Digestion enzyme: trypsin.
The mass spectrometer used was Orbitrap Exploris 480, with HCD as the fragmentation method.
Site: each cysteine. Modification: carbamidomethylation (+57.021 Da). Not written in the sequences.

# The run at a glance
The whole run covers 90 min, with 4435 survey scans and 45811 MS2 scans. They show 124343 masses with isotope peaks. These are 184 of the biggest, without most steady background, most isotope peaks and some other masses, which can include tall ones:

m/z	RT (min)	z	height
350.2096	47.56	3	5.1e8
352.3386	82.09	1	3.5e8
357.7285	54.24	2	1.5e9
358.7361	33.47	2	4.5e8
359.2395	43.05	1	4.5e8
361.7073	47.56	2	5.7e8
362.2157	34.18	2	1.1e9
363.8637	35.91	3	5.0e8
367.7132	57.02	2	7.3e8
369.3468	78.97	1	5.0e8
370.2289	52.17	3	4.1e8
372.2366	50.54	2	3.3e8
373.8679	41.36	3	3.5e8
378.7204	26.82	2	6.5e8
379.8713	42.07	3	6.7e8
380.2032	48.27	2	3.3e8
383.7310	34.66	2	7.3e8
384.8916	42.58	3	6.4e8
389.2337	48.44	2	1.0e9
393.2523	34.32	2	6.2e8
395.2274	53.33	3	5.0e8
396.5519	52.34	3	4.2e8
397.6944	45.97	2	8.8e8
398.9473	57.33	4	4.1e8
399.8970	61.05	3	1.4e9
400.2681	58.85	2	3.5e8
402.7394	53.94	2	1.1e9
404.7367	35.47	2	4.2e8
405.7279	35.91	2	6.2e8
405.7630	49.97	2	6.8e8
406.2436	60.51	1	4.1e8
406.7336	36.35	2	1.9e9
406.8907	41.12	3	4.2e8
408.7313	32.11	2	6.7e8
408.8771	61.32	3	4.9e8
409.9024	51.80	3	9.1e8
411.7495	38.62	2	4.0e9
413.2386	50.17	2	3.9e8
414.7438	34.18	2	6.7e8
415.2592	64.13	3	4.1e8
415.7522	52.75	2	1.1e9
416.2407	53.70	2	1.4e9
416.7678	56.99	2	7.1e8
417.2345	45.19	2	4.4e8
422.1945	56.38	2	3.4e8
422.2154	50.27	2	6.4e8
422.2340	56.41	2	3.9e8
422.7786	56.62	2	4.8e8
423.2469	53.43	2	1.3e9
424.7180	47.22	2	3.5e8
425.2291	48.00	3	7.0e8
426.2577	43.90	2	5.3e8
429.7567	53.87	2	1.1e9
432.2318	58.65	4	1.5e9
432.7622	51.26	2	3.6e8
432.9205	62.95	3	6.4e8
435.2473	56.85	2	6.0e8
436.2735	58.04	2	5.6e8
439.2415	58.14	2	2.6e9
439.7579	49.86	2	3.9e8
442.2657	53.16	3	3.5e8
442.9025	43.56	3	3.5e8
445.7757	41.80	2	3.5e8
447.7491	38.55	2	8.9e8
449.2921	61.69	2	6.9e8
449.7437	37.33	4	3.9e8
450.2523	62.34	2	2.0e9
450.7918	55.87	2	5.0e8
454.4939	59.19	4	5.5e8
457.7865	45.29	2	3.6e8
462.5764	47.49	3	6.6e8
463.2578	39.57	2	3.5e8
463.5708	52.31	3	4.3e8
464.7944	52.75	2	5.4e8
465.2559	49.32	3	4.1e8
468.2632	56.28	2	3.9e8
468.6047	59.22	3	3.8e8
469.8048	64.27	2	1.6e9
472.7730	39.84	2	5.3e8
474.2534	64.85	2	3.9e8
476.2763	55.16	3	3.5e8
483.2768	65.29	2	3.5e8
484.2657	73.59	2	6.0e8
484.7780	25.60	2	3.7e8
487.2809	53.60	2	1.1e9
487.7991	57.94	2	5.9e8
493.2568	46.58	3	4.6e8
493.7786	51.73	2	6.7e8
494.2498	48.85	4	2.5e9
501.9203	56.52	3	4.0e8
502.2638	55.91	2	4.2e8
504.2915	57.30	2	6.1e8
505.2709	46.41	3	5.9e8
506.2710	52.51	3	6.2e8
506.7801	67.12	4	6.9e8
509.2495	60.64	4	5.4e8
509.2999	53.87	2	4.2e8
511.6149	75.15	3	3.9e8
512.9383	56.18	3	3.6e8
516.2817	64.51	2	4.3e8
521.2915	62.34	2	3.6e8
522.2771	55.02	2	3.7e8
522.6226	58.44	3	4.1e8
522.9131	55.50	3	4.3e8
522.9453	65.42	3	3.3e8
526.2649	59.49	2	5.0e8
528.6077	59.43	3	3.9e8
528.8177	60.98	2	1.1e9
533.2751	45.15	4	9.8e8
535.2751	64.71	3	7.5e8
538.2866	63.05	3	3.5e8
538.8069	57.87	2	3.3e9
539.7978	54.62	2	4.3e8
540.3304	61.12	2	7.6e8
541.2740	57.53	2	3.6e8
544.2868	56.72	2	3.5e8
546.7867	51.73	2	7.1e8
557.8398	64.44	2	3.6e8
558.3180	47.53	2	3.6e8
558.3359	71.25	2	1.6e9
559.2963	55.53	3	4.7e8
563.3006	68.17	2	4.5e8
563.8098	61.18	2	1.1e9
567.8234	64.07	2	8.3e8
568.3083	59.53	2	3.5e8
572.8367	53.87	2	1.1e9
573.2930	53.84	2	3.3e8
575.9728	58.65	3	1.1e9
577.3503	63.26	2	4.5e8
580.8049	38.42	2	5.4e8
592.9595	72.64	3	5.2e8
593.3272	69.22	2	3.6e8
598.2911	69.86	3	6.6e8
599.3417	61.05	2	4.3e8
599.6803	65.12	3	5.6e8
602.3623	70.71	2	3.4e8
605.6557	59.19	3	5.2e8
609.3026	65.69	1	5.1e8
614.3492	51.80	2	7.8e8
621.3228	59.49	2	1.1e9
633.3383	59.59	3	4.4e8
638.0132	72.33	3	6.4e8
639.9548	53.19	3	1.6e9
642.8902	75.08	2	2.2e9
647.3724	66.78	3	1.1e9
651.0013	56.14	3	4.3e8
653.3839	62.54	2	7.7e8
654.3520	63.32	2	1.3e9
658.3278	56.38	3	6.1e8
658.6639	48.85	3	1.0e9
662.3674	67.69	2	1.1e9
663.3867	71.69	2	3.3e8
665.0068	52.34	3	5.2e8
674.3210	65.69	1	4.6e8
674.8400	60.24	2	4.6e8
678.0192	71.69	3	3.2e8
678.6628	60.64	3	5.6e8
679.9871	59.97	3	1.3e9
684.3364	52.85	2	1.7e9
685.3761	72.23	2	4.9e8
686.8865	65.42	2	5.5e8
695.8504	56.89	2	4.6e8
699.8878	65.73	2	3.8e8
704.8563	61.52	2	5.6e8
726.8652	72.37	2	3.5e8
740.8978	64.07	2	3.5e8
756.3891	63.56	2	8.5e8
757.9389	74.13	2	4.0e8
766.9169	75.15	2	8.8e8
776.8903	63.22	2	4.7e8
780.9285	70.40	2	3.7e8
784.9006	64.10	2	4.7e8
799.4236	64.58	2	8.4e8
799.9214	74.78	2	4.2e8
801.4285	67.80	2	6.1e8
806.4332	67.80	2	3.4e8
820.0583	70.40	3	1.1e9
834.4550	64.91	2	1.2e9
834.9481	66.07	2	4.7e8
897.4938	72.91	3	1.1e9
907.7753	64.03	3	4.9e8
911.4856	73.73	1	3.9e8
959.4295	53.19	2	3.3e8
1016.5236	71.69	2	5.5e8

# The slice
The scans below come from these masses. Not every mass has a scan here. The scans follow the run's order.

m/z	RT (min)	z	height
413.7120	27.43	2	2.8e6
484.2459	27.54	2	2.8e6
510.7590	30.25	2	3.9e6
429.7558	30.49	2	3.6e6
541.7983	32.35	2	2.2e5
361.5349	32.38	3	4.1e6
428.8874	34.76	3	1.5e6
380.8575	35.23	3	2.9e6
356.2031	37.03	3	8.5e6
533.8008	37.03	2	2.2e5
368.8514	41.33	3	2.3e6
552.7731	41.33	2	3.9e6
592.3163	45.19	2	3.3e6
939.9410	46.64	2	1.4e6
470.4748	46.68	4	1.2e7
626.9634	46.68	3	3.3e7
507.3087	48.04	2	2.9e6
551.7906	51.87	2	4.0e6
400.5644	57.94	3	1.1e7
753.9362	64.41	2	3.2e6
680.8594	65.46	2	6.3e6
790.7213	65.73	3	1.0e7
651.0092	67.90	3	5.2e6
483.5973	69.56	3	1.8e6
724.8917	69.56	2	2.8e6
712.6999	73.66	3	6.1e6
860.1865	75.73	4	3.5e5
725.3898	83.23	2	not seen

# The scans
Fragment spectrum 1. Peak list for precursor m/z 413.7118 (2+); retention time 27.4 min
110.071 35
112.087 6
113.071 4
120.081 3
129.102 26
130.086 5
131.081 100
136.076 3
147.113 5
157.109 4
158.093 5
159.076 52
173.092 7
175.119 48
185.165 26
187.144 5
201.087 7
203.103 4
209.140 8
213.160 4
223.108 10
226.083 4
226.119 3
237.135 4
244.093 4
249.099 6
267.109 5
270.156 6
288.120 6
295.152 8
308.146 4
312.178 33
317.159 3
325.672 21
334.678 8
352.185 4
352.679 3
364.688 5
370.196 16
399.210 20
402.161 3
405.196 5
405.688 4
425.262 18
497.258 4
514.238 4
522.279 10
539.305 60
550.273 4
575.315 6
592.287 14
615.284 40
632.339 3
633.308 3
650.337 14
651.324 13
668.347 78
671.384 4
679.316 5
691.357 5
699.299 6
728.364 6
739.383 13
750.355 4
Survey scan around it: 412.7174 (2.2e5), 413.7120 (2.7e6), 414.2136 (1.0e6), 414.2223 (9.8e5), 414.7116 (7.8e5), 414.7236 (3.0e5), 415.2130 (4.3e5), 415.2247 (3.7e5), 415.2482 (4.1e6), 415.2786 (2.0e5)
Matched peaks: y1+ +R at 175.12, y2+ +H at 312.18, y3+ +L at 425.26, y4+ +N at 539.31, y4++ at 270.16, y5+ +E at 668.35, y5++ at 334.68, y6+ +A at 739.38, y6++ at 370.20, b2+ +SA at 159.08, b3+ +E at 288.12, b4+ +N at 402.16, y1-H2O+ at 157.11, y1-NH3+ at 158.09, y2-NH3+ at 295.15, y4-NH3+ at 522.28, y5-H2O+ at 650.34, y5-NH3+ at 651.32, y5-H2O++ at 325.67, a2+ at 131.08, precursor-NH3++ at 405.20, int(AE-CO) at 173.09, int(AE) at 201.09, int(EN-H2O) at 226.08, int(EN) at 244.09, Imm-H at 110.07, Imm-R-NH3 at 112.09
Suggested sequence: SAENLHR
Confidence: 99%

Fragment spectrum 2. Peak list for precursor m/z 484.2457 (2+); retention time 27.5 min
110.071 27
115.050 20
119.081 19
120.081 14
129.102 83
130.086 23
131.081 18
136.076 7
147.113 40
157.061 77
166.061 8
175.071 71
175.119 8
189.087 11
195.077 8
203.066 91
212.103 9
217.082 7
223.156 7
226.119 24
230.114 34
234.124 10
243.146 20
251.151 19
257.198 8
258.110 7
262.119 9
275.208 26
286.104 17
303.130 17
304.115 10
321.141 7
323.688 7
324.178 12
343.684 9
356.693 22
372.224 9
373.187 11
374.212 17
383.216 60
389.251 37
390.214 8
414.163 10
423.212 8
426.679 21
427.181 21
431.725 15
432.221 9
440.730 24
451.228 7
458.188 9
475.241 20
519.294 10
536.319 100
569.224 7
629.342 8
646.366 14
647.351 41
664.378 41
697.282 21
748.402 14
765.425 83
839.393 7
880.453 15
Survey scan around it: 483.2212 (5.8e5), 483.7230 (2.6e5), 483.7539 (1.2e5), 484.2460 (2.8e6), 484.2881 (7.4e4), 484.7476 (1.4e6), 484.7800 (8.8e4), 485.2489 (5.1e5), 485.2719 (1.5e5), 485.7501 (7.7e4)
Matched peaks: y1+ +K at 147.11, y2+ +K at 275.21, y3+ +N at 389.25, y4+ +F at 536.32, y5+ +Q at 664.38, y6+ +T at 765.43, y6++ at 383.22, y7+ +D at 880.45, y7++ at 440.73, b2+ +SD at 203.07, b3+ +T at 304.12, y1-H2O+ at 129.10, y1-NH3+ at 130.09, y2-H2O+ at 257.20, y3-NH3+ at 372.22, y4-NH3+ at 519.29, y5-NH3+ at 647.35, y5-NH3++ at 324.18, y6-NH3+ at 748.40, y6-H2O++ at 374.21, y7-H2O++ at 431.73, y7-NH3++ at 432.22, b3-H2O+ at 286.10, b4-H2O+ at 414.16, a2+ at 175.07, precursor-H2O++ at 475.24, int(DT-CO) at 189.09, int(TQ-H2O) at 212.10, int(DT) at 217.08, int(TQ) at 230.11, int(FN-CO) at 234.12, int(NK) at 243.15, int(FN) at 262.12, int(FNK) at 390.21, Imm-F at 120.08
Suggested sequence: SDTQFNKK
Confidence: 99%

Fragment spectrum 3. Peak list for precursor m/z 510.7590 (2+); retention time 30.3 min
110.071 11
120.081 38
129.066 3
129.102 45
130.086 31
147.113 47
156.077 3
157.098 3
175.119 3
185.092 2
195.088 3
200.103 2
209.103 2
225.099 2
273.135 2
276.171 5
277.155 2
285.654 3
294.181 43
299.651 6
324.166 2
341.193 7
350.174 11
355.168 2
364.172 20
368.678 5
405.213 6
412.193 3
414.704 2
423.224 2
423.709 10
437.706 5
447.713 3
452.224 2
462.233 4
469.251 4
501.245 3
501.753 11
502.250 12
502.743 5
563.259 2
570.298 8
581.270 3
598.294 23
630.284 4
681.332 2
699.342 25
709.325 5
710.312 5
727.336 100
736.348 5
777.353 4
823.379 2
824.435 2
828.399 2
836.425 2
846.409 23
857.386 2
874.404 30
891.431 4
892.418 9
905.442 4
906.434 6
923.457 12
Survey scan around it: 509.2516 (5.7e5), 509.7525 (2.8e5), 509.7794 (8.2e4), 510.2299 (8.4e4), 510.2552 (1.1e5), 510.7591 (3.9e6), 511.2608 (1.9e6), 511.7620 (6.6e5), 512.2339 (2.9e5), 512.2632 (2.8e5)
Matched peaks: y1+ +K at 147.11, y2+ +F at 294.18, y3+ +E at 423.22, y6+ +RQE at 836.43, y7+ +S at 923.46, y7++ at 462.23, b2+ +PS at 185.09, b3+ +R at 341.19, b4+ +Q at 469.25, b5+ +E at 598.29, b5++ at 299.65, b6+ +E at 727.34, b6++ at 364.17, b7+ +F at 874.40, b7++ at 437.71, y1-H2O+ at 129.10, y1-NH3+ at 130.09, y2-H2O+ at 276.17, y2-NH3+ at 277.16, y3-H2O+ at 405.21, y7-H2O+ at 905.44, y7-NH3+ at 906.43, b3-NH3+ at 324.17, b4-NH3+ at 452.22, b5-NH3+ at 581.27, b6-H2O+ at 709.33, b6-NH3+ at 710.31, b6-H2O++ at 355.17, b7-NH3+ at 857.39, a2+ at 157.10, a5+ at 570.30, a6+ at 699.34, a7+ at 846.41, precursor-H2O++ at 501.75, precursor-NH3++ at 502.25, int(SRQE) at 501.25, Imm-F at 120.08
Suggested sequence: PSRQEEFK
Confidence: 99%

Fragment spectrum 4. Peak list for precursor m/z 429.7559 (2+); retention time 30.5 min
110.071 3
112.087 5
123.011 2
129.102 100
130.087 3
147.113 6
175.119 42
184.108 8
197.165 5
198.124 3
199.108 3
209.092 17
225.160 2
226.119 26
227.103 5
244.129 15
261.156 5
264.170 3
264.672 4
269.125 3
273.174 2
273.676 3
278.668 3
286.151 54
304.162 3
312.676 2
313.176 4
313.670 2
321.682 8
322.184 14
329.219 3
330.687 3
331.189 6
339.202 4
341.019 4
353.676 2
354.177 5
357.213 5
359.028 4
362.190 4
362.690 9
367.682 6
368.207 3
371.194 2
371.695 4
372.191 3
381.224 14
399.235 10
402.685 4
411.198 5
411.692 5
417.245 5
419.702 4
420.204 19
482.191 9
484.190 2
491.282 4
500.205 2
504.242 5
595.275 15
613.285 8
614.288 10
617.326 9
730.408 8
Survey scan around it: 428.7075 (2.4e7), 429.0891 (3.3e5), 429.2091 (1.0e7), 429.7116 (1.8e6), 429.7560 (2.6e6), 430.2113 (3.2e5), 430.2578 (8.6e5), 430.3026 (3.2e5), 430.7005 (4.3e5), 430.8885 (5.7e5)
Matched peaks: y1+ +K at 147.11, y2+ +N at 261.16, y4+ +NE at 504.24, y5+ +L at 617.33, y6+ +L at 730.41, y1-H2O+ at 129.10, y1-NH3+ at 130.09, y2-NH3+ at 244.13, y3-H2O+ at 372.19, b2-NH3+ at 225.16
Suggested sequence: KLLNENK
Confidence: 90%

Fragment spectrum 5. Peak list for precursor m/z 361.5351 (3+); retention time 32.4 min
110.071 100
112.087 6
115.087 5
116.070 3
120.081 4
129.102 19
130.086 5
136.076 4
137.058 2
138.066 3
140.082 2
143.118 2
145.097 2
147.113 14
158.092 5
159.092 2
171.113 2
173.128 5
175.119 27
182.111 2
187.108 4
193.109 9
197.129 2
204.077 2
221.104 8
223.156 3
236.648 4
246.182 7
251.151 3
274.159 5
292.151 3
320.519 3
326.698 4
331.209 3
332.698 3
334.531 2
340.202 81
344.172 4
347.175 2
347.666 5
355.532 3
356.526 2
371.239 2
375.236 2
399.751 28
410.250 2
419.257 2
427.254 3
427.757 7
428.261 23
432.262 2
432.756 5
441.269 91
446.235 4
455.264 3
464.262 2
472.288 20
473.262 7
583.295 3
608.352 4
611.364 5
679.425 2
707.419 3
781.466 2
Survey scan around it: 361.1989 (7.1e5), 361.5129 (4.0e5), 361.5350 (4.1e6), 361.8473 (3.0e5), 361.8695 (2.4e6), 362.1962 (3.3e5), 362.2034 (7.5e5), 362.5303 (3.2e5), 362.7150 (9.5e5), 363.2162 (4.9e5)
Matched peaks: y1+ +R at 175.12, y3+ +TV at 375.24, y4+ +P at 472.29, y4++ at 236.65, y6++ +IR at 371.24, y7++ +G at 399.75, y1-NH3+ at 158.09, y4-NH3+ at 455.26, y5-NH3+ at 611.36, y7-NH3+ at 781.47, y8-H2O++ at 464.26, b2-CH4SO+ at 221.10, precursor-CH4SO+++ at 340.20, precursor-H2O+++ at 355.53, Imm-H at 110.07, Imm-R-NH3 at 112.09
Suggested sequence: HM(ox)GIRPTVR
Confidence: 99%

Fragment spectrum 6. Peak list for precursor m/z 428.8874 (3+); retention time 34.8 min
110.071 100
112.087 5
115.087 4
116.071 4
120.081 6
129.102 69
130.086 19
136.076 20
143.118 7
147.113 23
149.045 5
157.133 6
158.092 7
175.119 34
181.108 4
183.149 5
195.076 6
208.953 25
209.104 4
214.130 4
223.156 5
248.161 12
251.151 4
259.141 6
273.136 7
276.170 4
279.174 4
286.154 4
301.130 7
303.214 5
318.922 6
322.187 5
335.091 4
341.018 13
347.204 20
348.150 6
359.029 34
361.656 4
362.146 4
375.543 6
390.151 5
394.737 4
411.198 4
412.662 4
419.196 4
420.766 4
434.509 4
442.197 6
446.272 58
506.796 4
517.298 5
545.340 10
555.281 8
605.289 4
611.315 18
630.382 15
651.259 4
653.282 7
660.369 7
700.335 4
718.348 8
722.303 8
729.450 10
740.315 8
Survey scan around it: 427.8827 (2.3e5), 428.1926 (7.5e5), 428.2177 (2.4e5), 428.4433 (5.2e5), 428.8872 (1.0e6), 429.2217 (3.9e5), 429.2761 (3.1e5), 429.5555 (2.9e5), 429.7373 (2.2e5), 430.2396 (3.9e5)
Matched peaks: y1+ +R at 175.12, y2+ +T at 276.17, y3+ +A at 347.20, y4+ +V at 446.27, y5+ +V at 545.34, b3+ +IAH at 322.19, b6+ +GCN at 653.28, b7+ +S at 740.32, y1-NH3+ at 158.09, y2-NH3+ at 259.14, b7-H2O+ at 722.30, b7-H2O++ at 361.66, b7-NH3++ at 362.15, a2+ at 157.13, Imm-H at 110.07, Imm-R-NH3 at 112.09
Suggested sequence: IAHGCNSVVATR
Confidence: 99%

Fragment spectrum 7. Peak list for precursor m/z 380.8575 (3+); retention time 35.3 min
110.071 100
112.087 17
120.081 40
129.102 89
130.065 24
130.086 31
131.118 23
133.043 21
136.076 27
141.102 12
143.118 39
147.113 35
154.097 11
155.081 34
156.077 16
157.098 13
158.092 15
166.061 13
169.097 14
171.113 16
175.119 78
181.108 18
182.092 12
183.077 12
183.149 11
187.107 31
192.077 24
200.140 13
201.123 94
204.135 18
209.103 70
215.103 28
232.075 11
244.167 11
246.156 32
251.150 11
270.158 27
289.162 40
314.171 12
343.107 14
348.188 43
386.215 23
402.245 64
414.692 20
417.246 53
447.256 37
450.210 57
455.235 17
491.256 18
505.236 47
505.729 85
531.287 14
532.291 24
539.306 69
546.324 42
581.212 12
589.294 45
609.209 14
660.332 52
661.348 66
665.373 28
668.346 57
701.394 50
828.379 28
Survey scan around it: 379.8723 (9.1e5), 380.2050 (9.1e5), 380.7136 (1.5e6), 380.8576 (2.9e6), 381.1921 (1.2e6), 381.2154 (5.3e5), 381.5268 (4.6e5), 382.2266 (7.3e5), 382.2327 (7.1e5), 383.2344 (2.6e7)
Matched peaks: y1+ +R at 175.12, y2+ +N at 289.16, y3+ +L at 402.25, y4+ +H at 539.31, y4++ at 270.16, y5+ +E at 668.35, y6+ +C at 828.38, y6++ at 414.69, y7++ +A at 450.21, y1-NH3+ at 158.09, y8-H2O++ at 505.24, y8-NH3++ at 505.73, Imm-H at 110.07, Imm-R-NH3 at 112.09, Imm-C(cam) at 133.04
Suggested sequence: IQACEHLNR
Confidence: 99%

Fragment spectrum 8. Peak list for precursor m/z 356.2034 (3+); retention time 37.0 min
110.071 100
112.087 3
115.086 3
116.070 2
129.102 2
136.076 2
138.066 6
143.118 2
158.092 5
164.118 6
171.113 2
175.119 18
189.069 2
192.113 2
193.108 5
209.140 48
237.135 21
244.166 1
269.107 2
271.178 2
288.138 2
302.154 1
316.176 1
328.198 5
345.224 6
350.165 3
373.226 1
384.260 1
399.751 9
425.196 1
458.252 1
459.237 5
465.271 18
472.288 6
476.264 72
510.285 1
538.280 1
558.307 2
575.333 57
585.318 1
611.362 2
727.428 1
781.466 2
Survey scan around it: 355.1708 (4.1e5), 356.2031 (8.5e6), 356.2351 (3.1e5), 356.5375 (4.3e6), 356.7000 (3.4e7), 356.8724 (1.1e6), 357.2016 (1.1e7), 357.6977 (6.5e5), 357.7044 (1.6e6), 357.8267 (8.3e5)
Against scan 5, this peptide measures about 16.00 Da lighter. Recurring here: scan 5's y1+, y4+ and y7++.
Matched peaks: y1+ +R at 175.12, y4+ +PTV at 472.29, y7++ +GIR at 399.75, y8++ +M at 465.27, b2+ +HM at 269.11, y1-NH3+ at 158.09, y5-NH3+ at 611.36, y7-NH3+ at 781.47, int(MGI) at 302.15, int(MGIR) at 458.25, Imm-H at 110.07, Imm-R-NH3 at 112.09
Suggested sequence: HMGIRPTVR
Confidence: 99%

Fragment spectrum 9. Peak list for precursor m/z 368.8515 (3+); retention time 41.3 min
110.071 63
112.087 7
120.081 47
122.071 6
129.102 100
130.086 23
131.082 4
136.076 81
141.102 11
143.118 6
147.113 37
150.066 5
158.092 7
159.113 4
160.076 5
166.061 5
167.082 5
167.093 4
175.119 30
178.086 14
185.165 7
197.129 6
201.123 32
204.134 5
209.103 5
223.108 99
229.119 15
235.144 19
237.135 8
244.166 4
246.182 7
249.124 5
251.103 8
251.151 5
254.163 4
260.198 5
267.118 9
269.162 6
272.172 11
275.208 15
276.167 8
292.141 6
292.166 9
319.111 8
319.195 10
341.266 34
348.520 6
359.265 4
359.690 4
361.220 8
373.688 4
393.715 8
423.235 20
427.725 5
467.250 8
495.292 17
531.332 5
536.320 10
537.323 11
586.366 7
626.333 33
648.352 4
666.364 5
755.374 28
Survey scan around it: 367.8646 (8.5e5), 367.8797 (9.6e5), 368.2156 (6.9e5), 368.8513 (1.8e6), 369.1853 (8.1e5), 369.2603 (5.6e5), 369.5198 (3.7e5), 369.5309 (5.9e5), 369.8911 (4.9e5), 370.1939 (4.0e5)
Matched peaks: y1+ +K at 147.11, y2+ +K at 275.21, y4+ +GY at 495.29, y5+ +M at 626.33, y6+ +E at 755.37, y7++ +V at 427.73, b2+ +SY at 251.10, y1-H2O+ at 129.10, y1-NH3+ at 130.09, a2+ at 223.11, Imm-Y at 136.08
Suggested sequence: SYVEMGYKK
Confidence: 99%

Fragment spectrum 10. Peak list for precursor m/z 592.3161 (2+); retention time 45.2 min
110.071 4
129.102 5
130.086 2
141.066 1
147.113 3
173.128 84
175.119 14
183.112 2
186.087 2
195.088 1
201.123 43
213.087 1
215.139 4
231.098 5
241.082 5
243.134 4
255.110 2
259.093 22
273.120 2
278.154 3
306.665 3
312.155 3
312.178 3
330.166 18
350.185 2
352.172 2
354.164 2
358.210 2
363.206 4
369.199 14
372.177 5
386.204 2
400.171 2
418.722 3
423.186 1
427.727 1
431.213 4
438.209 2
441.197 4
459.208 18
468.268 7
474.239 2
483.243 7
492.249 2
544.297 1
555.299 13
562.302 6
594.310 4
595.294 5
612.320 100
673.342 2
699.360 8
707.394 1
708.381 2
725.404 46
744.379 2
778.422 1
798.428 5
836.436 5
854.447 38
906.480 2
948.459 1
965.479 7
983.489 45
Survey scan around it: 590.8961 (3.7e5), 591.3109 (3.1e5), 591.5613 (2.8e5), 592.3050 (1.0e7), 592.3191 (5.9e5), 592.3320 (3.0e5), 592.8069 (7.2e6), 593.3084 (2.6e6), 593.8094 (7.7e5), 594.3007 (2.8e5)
Matched peaks: y1+ +K at 147.11, y2+ +M at 278.15, y5+ +GVQ at 562.30, y6+ +H at 699.36, y6++ at 350.19, y7+ +V at 798.43, b3+ +GGA at 186.09, b4+ +S at 273.12, b5+ +L at 386.20, b9+ at 778.42, b10+ +Q at 906.48, y1-H2O+ at 129.10, y1-NH3+ at 130.09, b4-H2O+ at 255.11, a5+ at 358.21, Imm-H at 110.07
Suggested sequence: GGASLVHGVQMK
Confidence: 90%
Likely co-fragmented peptide: SLEEIGSVGHR (2+, m/z 592.31): y1+ at 175.12, b2+ at 201.12, y2+ at 312.18, b3+ at 330.17, y3+ at 369.20, b4+ at 459.21, y4+ at 468.27, y5+ at 555.30, y6+ at 612.32, y7+ at 725.40, y8+ at 854.45, y9+ at 983.49

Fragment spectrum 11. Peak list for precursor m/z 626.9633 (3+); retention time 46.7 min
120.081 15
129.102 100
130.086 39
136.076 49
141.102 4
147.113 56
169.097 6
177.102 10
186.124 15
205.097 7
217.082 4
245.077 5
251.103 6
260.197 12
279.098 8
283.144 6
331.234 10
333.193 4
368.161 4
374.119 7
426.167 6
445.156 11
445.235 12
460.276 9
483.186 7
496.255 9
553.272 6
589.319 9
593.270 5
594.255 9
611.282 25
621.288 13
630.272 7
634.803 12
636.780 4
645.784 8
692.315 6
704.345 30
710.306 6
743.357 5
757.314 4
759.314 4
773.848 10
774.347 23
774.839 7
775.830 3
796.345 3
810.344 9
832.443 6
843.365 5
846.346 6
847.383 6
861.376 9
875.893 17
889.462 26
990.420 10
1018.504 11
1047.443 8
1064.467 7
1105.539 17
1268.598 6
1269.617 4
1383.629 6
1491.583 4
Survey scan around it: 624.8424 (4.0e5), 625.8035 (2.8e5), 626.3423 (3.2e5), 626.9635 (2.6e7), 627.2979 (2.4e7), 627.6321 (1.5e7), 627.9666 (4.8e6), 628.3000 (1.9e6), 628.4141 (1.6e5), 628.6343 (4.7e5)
Matched peaks: y1+ +K at 147.11, y2+ +I at 260.20, y3+ +A at 331.23, y4+ +E at 460.28, y5+ +E at 589.32, y6+ +D at 704.35, y7+ +K at 832.44, y8+ +G at 889.46, y8++ at 445.24, y9+ +E at 1018.50, y10+ +S at 1105.54, y10++ at 553.27, y11+ +Y at 1268.60, y11++ at 634.80, y12+ +D at 1383.63, y12++ at 692.32, y13++ +Y at 773.85, y14++ +F at 847.38, y15++ +G at 875.89, b2+ +KG at 186.12, b3+ +F at 333.19, b4+ +Y at 496.26, b5+ +D at 611.28, b6+ +Y at 774.35, b7+ +S at 861.38, b8+ +E at 990.42, b9+ +G at 1047.44, b11++ +KD at 645.78, b12++ +E at 710.31, b14++ +EA at 810.34, y1-H2O+ at 129.10, y1-NH3+ at 130.09, b2-NH3+ at 169.10, b5-H2O+ at 593.27, b5-NH3+ at 594.26, b6-NH3+ at 757.31, b7-H2O+ at 843.37, b11-H2O++ at 636.78, precursor-NH3+++ at 621.29, int(GF-CO) at 177.10, int(GF) at 205.10, int(SE) at 217.08, int(DE) at 245.08, int(YS) at 251.10, int(YD) at 279.10, int(GFY) at 368.16, int(DEE) at 374.12, int(FYD) at 426.17, int(DEEA) at 445.16, int(GFYD) at 483.19, Imm-F at 120.08, Imm-Y at 136.08
Suggested sequence: KGFYDYSEGKDEEAIK
Confidence: 99%

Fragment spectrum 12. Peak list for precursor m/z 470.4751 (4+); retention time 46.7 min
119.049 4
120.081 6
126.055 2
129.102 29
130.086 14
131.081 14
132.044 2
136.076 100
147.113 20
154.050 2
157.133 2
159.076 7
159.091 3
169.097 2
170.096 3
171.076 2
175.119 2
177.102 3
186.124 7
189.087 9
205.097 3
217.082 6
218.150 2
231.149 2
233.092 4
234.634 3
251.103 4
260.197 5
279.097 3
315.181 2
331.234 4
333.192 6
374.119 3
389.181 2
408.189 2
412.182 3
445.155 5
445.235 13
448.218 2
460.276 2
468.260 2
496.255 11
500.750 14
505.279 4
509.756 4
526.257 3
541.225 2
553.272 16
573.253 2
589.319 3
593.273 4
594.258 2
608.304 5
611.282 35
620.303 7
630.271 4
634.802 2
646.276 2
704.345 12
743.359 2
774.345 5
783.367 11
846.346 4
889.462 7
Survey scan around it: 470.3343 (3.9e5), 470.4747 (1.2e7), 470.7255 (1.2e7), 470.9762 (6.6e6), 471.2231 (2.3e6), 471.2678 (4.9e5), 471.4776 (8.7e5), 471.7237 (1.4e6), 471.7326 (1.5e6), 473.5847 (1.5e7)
The same neutral mass as scan 11, in a different charge state and at about the same time. The peaks in common include scan 11's y3+, y4+, y5+, y6+, y8+, y8++, y10++ and y11++.
Matched peaks: y1+ +K at 147.11, y2+ +I at 260.20, y3+ +A at 331.23, y4+ +E at 460.28, y5+ +E at 589.32, y6+ +D at 704.35, y8+ +GK at 889.46, y8++ at 445.24, y9++ +E at 509.76, y10++ +S at 553.27, y11++ +Y at 634.80, b2+ +KG at 186.12, b3+ +F at 333.19, b4+ +Y at 496.26, b5+ +D at 611.28, b6+ +Y at 774.35, y1-H2O+ at 129.10, y1-NH3+ at 130.09, y9-H2O++ at 500.75, b2-NH3+ at 169.10, b3-H2O+ at 315.18, b5-H2O+ at 593.27, b5-NH3+ at 594.26, a4+ at 468.26, int(GF-CO) at 177.10, int(SE-CO) at 189.09, int(GF) at 205.10, int(SE) at 217.08, int(YS-H2O) at 233.09, int(YS) at 251.10, int(YD) at 279.10, int(DEE) at 374.12, int(DEEA) at 445.16, Imm-F at 120.08, Imm-Y at 136.08
Suggested sequence: KGFYDYSEGKDEEAIK
Confidence: 99%

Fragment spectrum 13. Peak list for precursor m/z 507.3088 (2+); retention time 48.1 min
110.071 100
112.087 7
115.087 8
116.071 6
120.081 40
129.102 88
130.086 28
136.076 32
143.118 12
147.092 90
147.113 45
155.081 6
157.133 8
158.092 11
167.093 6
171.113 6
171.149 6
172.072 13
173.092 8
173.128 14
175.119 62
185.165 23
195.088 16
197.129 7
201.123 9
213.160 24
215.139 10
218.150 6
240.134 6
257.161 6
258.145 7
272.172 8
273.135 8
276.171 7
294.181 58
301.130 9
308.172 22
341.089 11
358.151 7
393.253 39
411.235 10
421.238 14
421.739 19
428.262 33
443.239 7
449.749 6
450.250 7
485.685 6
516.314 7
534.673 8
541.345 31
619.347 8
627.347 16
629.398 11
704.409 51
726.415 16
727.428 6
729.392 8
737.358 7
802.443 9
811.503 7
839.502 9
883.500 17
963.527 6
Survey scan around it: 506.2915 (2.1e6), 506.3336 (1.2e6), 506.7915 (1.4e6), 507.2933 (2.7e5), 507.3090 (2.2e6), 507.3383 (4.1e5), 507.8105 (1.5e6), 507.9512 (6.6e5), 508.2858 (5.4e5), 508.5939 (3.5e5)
Matched peaks: y1+ +R at 175.12, y4+ +EVI at 516.31, y5+ +I at 629.40, y6++ +R at 393.25, b5+ at 627.35, b6+ +V at 726.42, b7+ +I at 839.50, y1-NH3+ at 158.09, y7-NH3+ at 883.50, a2+ at 201.12, a7+ at 811.50, Imm-R-NH3 at 112.09
Suggested sequence: IDRIEVIR
Confidence: 99%
Likely co-fragmented peptide: LGHYLPGVR (2+, m/z 506.29): b2+ at 171.11, b3+ at 308.17, y4+ at 428.26, y5+ at 541.35, y6+ at 704.41

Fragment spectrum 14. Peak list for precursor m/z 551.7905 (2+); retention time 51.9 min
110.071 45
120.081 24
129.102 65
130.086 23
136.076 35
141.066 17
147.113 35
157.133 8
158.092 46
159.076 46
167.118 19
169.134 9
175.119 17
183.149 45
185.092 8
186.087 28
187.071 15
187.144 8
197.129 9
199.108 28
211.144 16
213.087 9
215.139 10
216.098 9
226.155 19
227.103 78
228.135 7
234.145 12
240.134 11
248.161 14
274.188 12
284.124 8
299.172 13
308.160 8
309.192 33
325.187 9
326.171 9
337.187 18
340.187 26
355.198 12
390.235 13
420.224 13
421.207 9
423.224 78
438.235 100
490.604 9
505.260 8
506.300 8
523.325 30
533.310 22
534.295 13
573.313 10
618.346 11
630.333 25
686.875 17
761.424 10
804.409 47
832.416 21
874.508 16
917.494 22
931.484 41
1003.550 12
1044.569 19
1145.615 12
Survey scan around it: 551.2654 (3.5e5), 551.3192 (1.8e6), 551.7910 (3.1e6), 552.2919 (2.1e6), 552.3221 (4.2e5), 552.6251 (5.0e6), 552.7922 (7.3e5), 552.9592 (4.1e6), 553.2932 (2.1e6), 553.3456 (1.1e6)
Matched peaks: y1+ +K at 147.11, y2+ +S at 234.15, y4+ +GV at 390.24, y5+ +D at 505.26, y6+ +L at 618.35, y8+ +GE at 804.41, y9+ +L at 917.49, b2+ +NA at 186.09, b3+ +L at 299.17, y1-H2O+ at 129.10, y1-NH3+ at 130.09, a2+ at 158.09
Suggested sequence: NALGELDGVSK
Confidence: 99%
Likely co-fragmented peptide: DAPLNTIVSRPDETK (3+, m/z 552.63): b2+ at 187.07, y2+ at 248.16, b3+ at 284.12, y7+ at 832.42, y8+ at 931.48, y9+ at 1044.57, y10+ at 1145.62

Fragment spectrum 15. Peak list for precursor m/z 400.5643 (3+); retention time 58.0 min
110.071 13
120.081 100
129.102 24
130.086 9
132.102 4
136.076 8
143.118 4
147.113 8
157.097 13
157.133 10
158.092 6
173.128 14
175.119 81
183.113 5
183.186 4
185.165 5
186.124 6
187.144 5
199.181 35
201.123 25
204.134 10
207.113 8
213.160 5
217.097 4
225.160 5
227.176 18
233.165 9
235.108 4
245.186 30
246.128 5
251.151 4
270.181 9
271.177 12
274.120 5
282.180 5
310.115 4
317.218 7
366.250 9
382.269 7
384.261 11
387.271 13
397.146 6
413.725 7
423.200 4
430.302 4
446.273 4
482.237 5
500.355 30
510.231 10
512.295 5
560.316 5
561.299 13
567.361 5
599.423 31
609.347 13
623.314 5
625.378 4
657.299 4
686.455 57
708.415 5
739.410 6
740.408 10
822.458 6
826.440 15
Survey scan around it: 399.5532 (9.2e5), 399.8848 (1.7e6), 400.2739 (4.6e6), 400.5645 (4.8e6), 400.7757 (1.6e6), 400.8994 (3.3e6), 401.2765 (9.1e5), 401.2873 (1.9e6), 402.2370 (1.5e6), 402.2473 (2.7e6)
Matched peaks: y1+ +K at 147.11, y2+ +G at 204.13, y3+ +L at 317.22, y4+ +I at 430.30, y5+ +H at 567.36, y7+ +GD at 739.41, y8+ +S at 826.44, y8++ at 413.73, b2+ +IL at 227.18, y1-H2O+ at 129.10, y1-NH3+ at 130.09, y2-H2O+ at 186.12, a2+ at 199.18, int(GDH) at 310.12, int(SGDH) at 397.15, int(GDHI) at 423.20, Imm-H at 110.07, Imm-F at 120.08
Suggested sequence: ILFSGDHILGK
Confidence: 99%

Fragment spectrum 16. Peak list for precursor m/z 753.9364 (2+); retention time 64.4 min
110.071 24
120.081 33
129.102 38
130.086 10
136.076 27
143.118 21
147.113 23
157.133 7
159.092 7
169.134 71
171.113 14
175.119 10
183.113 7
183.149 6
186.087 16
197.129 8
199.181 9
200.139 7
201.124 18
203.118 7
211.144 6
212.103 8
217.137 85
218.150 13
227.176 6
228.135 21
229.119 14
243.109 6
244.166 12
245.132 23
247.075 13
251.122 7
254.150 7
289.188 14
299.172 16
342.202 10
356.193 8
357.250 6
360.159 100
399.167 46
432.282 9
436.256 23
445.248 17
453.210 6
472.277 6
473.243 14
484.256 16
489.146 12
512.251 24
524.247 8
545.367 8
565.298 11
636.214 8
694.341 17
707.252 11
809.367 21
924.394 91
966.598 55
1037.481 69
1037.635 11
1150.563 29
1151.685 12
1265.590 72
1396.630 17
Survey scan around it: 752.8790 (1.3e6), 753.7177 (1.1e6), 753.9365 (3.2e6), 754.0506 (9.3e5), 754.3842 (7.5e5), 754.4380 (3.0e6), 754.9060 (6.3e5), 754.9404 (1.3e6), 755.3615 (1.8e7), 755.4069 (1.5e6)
Matched peaks: y1+ +K at 147.11, y4+ +ATL at 432.28, y5+ +L at 545.37, y9+ at 966.60, y10+ +A at 1037.64, y11+ +N at 1151.69, b2+ +GL at 171.11, b3+ +G at 228.14, b4+ +Q at 356.19, y1-H2O+ at 129.10, y1-NH3+ at 130.09, b5-NH3+ at 453.21, b6-NH3+ at 524.25, a2+ at 143.12, a3+ at 200.14
Suggested sequence: GLGQNAPNPILATLK
Confidence: 99%

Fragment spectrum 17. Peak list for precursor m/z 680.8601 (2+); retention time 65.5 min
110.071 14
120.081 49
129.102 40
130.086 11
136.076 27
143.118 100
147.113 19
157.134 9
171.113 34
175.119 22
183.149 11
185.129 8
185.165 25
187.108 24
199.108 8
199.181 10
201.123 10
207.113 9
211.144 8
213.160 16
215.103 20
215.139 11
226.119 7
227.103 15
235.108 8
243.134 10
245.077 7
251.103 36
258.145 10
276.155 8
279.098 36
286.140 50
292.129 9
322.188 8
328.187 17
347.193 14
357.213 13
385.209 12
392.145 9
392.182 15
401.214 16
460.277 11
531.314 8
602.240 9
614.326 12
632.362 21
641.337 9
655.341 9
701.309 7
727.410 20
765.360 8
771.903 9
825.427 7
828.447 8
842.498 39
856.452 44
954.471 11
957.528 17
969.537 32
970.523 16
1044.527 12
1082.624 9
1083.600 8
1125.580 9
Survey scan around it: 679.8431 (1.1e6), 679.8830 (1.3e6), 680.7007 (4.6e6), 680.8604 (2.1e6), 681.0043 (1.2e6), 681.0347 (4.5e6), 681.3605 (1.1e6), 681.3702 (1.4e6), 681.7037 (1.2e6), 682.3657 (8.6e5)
Matched peaks: y1+ +R at 175.12, y3+ +PE at 401.21, y5+ +NV at 614.33, y6+ +L at 727.41, y7+ +E at 856.45, y8+ +I at 969.54, y9+ +L at 1082.62, b2+ +DY at 279.10, b3+ +L at 392.18, a2+ at 251.10, Imm-Y at 136.08
Suggested sequence: DYLIELNVPER
Confidence: 99%

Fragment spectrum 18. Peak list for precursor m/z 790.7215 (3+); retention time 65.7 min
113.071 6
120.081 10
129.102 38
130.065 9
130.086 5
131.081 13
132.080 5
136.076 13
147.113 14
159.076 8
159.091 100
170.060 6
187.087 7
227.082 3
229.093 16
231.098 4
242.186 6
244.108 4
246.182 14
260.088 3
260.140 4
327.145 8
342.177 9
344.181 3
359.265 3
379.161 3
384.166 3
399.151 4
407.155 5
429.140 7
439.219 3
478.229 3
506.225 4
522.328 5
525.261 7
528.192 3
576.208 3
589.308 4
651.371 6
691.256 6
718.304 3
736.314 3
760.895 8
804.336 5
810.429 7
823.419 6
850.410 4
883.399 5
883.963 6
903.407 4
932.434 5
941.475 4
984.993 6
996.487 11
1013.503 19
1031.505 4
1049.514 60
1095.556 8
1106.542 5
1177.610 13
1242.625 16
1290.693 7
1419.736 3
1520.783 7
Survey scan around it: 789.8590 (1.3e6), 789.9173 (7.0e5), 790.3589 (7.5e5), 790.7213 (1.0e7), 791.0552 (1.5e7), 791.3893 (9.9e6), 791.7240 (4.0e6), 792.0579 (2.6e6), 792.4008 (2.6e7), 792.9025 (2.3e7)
Matched peaks: nothing assigned
Suggested sequence: no peptide assigned

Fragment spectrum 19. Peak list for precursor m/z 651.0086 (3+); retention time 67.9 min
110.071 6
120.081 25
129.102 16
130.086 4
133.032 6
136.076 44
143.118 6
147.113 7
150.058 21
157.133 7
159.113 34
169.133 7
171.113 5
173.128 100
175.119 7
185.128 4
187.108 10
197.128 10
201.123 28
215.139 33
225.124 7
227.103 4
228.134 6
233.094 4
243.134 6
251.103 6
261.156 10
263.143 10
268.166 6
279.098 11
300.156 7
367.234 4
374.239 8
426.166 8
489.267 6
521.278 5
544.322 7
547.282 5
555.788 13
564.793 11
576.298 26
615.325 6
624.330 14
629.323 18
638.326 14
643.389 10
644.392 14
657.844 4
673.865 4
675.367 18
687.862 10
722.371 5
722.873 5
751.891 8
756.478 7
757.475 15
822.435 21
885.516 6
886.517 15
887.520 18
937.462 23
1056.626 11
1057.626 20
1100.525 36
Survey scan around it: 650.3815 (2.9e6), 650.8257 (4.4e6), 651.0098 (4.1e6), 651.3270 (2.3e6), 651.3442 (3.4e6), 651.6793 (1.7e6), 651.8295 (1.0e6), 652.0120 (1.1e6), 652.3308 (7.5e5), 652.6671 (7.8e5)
Matched peaks: nothing assigned
Suggested sequence: no confident match
Some peaks fit a peptide that may have been co-isolated: SIYDFVSDLNK (2+, m/z 650.83): y1+ at 147.11, b2+ at 201.12, y2+ at 261.16, y3+ at 374.24, y4+ at 489.27, y5+ at 576.30, y6+ at 675.37, y7+ at 822.44, y8+ at 937.46, y9+ at 1100.53

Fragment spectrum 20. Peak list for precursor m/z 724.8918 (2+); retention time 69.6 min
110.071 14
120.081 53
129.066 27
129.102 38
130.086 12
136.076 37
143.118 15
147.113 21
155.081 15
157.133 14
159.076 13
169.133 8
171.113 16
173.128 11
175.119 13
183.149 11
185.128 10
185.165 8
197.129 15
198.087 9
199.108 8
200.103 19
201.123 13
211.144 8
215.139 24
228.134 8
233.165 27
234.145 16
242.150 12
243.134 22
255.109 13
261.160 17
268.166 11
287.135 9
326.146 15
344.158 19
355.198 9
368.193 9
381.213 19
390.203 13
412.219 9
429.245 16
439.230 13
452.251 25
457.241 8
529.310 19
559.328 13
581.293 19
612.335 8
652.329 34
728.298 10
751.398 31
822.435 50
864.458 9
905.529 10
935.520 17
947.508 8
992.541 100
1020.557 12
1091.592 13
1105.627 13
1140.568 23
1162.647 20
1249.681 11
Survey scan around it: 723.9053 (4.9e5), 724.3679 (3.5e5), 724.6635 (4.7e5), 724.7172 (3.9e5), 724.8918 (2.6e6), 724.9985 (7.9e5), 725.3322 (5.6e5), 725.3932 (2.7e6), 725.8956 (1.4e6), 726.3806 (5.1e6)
Matched peaks: y1+ +K at 147.11, y2+ +S at 234.15, y3+ +F at 381.21, y4+ +A at 452.25, y5+ +E at 581.29, y6+ +A at 652.33, y7+ +V at 751.40, y8+ +A at 822.44, y9+ +L at 935.52, y10+ +G at 992.54, y11+ +I at 1105.63, y12+ +G at 1162.65, y13+ +S at 1249.68, b2+ +GA at 129.07, b3+ +A at 200.10, b4+ +S at 287.14, b5+ +G at 344.16, b6+ +I at 457.24, y1-H2O+ at 129.10, y1-NH3+ at 130.09, b5-H2O+ at 326.15, b6-H2O+ at 439.23, a6+ at 429.25, int(GI-CO) at 143.12, int(LA-CO) at 157.13, int(AS) at 159.08, int(GI) at 171.11, int(LA) at 185.13, int(GIG) at 228.13, int(GLA) at 242.15, Imm-F at 120.08
Suggested sequence: GAASGIGLAVAEAFSK
Confidence: 99%

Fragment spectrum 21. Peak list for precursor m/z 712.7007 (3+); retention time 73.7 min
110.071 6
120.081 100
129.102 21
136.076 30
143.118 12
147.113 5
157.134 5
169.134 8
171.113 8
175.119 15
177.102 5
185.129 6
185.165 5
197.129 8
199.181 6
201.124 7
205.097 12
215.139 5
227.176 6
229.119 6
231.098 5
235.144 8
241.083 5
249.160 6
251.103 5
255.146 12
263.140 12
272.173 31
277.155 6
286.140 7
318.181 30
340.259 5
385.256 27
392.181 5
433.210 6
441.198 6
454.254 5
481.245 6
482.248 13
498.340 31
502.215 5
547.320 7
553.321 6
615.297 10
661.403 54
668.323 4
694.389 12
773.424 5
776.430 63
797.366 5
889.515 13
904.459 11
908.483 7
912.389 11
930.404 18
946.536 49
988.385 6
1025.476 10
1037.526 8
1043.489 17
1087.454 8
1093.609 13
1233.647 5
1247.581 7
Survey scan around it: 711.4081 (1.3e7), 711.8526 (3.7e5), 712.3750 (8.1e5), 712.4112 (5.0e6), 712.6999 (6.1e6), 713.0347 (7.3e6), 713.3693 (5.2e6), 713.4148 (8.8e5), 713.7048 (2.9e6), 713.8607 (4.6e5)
Matched peaks: y1+ +R at 175.12, y2+ +P at 272.17, y3+ +L at 385.26, y4+ +L at 498.34, y5+ +Y at 661.40, y6+ +D at 776.43, y7+ +L at 889.52, y8+ +G at 946.54, y9+ +F at 1093.61, b8+ at 930.40, b9+ +L at 1043.49, b11+ +FG at 1247.58, y2-NH3+ at 255.15, b2-H2O+ at 241.08, b6-H2O+ at 668.32, b7-H2O+ at 797.37, b8-H2O+ at 912.39, b9-H2O+ at 1025.48, a2+ at 231.10, int(GL-CO) at 143.12, int(GL) at 171.11, int(FG-CO) at 177.10, int(LL-CO) at 199.18, int(DL-CO) at 201.12, int(FG) at 205.10, int(LL) at 227.18, int(DL) at 229.12, int(YL-CO) at 249.16, int(YL) at 277.16, int(GLD) at 286.14, int(LFG) at 318.18, int(LDY) at 392.18, int(DLFG) at 433.21, int(KEED) at 502.22, Imm-F at 120.08, Imm-Y at 136.08
Suggested sequence: EEGLKEEDLFGLDYLLPR
Confidence: 99%

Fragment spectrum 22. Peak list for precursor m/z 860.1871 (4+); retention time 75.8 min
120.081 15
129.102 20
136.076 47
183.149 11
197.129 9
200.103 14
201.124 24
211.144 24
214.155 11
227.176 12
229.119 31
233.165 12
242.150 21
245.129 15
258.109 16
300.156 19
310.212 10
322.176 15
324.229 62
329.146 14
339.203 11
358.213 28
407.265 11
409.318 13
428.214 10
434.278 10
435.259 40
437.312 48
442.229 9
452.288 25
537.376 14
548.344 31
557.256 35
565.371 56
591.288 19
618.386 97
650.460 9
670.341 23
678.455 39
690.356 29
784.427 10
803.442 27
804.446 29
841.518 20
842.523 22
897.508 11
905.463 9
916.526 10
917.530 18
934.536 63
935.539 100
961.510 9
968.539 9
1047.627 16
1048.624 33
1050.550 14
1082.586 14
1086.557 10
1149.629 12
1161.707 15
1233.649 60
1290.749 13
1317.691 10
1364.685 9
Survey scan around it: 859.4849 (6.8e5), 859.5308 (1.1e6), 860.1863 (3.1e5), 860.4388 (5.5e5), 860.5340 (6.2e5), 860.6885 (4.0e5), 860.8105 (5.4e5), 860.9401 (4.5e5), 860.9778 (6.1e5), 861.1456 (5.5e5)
Matched peaks: y11+ at 1317.69, y16++ at 961.51, y18++ +SY at 1086.56, y1-H2O+ at 129.10, a2+ at 233.17, Imm-F at 120.08, Imm-Y at 136.08
Suggested sequence: IFSFDQQVVMASYIQSYIADLDKKEELEK
Confidence: 60%

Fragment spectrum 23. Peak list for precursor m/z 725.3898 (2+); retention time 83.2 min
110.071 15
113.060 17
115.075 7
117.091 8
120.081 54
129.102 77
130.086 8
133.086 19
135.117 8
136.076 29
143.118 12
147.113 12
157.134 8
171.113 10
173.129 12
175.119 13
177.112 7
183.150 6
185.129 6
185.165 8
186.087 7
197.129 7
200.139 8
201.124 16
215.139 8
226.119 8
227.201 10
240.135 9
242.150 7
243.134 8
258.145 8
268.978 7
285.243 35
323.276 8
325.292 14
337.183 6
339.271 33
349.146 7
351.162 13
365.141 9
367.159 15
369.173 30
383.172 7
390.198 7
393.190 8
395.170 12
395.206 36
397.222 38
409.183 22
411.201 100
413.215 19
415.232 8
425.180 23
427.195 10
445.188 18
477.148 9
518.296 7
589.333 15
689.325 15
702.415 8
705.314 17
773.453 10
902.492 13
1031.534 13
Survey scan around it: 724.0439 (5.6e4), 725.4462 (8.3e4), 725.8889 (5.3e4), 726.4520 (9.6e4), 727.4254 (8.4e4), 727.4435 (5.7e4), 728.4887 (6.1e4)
Matched peaks: y1+ +K at 147.11, y3+ +NE at 390.20, y4+ +K at 518.30, y5+ +A at 589.33, y6+ +L at 702.42, y7+ +A at 773.45, y8+ +E at 902.49, y9+ +E at 1031.53, y1-H2O+ at 129.10, y1-NH3+ at 130.09, y2-H2O+ at 258.15, Imm-F at 120.08
Suggested sequence: FASIEEALAKNEK
Confidence: 90%

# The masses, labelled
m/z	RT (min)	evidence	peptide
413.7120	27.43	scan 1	SAENLHR
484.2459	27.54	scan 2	SDTQFNKK
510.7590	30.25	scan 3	PSRQEEFK
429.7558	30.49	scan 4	KLLNENK
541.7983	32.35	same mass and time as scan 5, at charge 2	HM(ox)GIRPTVR
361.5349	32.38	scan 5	HM(ox)GIRPTVR
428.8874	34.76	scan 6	IAHGCNSVVATR
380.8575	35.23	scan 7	IQACEHLNR
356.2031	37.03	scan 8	HMGIRPTVR
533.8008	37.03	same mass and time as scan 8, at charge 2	HMGIRPTVR
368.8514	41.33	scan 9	SYVEMGYKK
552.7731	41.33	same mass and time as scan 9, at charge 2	SYVEMGYKK
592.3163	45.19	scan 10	GGASLVHGVQMK
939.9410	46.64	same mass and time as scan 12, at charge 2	KGFYDYSEGKDEEAIK
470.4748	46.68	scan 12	KGFYDYSEGKDEEAIK
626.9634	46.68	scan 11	KGFYDYSEGKDEEAIK
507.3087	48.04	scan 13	IDRIEVIR
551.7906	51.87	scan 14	NALGELDGVSK
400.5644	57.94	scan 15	ILFSGDHILGK
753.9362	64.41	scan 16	GLGQNAPNPILATLK
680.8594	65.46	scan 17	DYLIELNVPER
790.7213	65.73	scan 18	unknown
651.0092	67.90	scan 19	unknown
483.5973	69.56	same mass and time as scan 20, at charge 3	GAASGIGLAVAEAFSK
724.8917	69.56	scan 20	GAASGIGLAVAEAFSK
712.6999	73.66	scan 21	EEGLKEEDLFGLDYLLPR
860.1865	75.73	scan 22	IFSFDQQVVMASYIQSYIADLDKKEELEK (uncertain)
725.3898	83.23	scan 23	FASIEEALAKNEK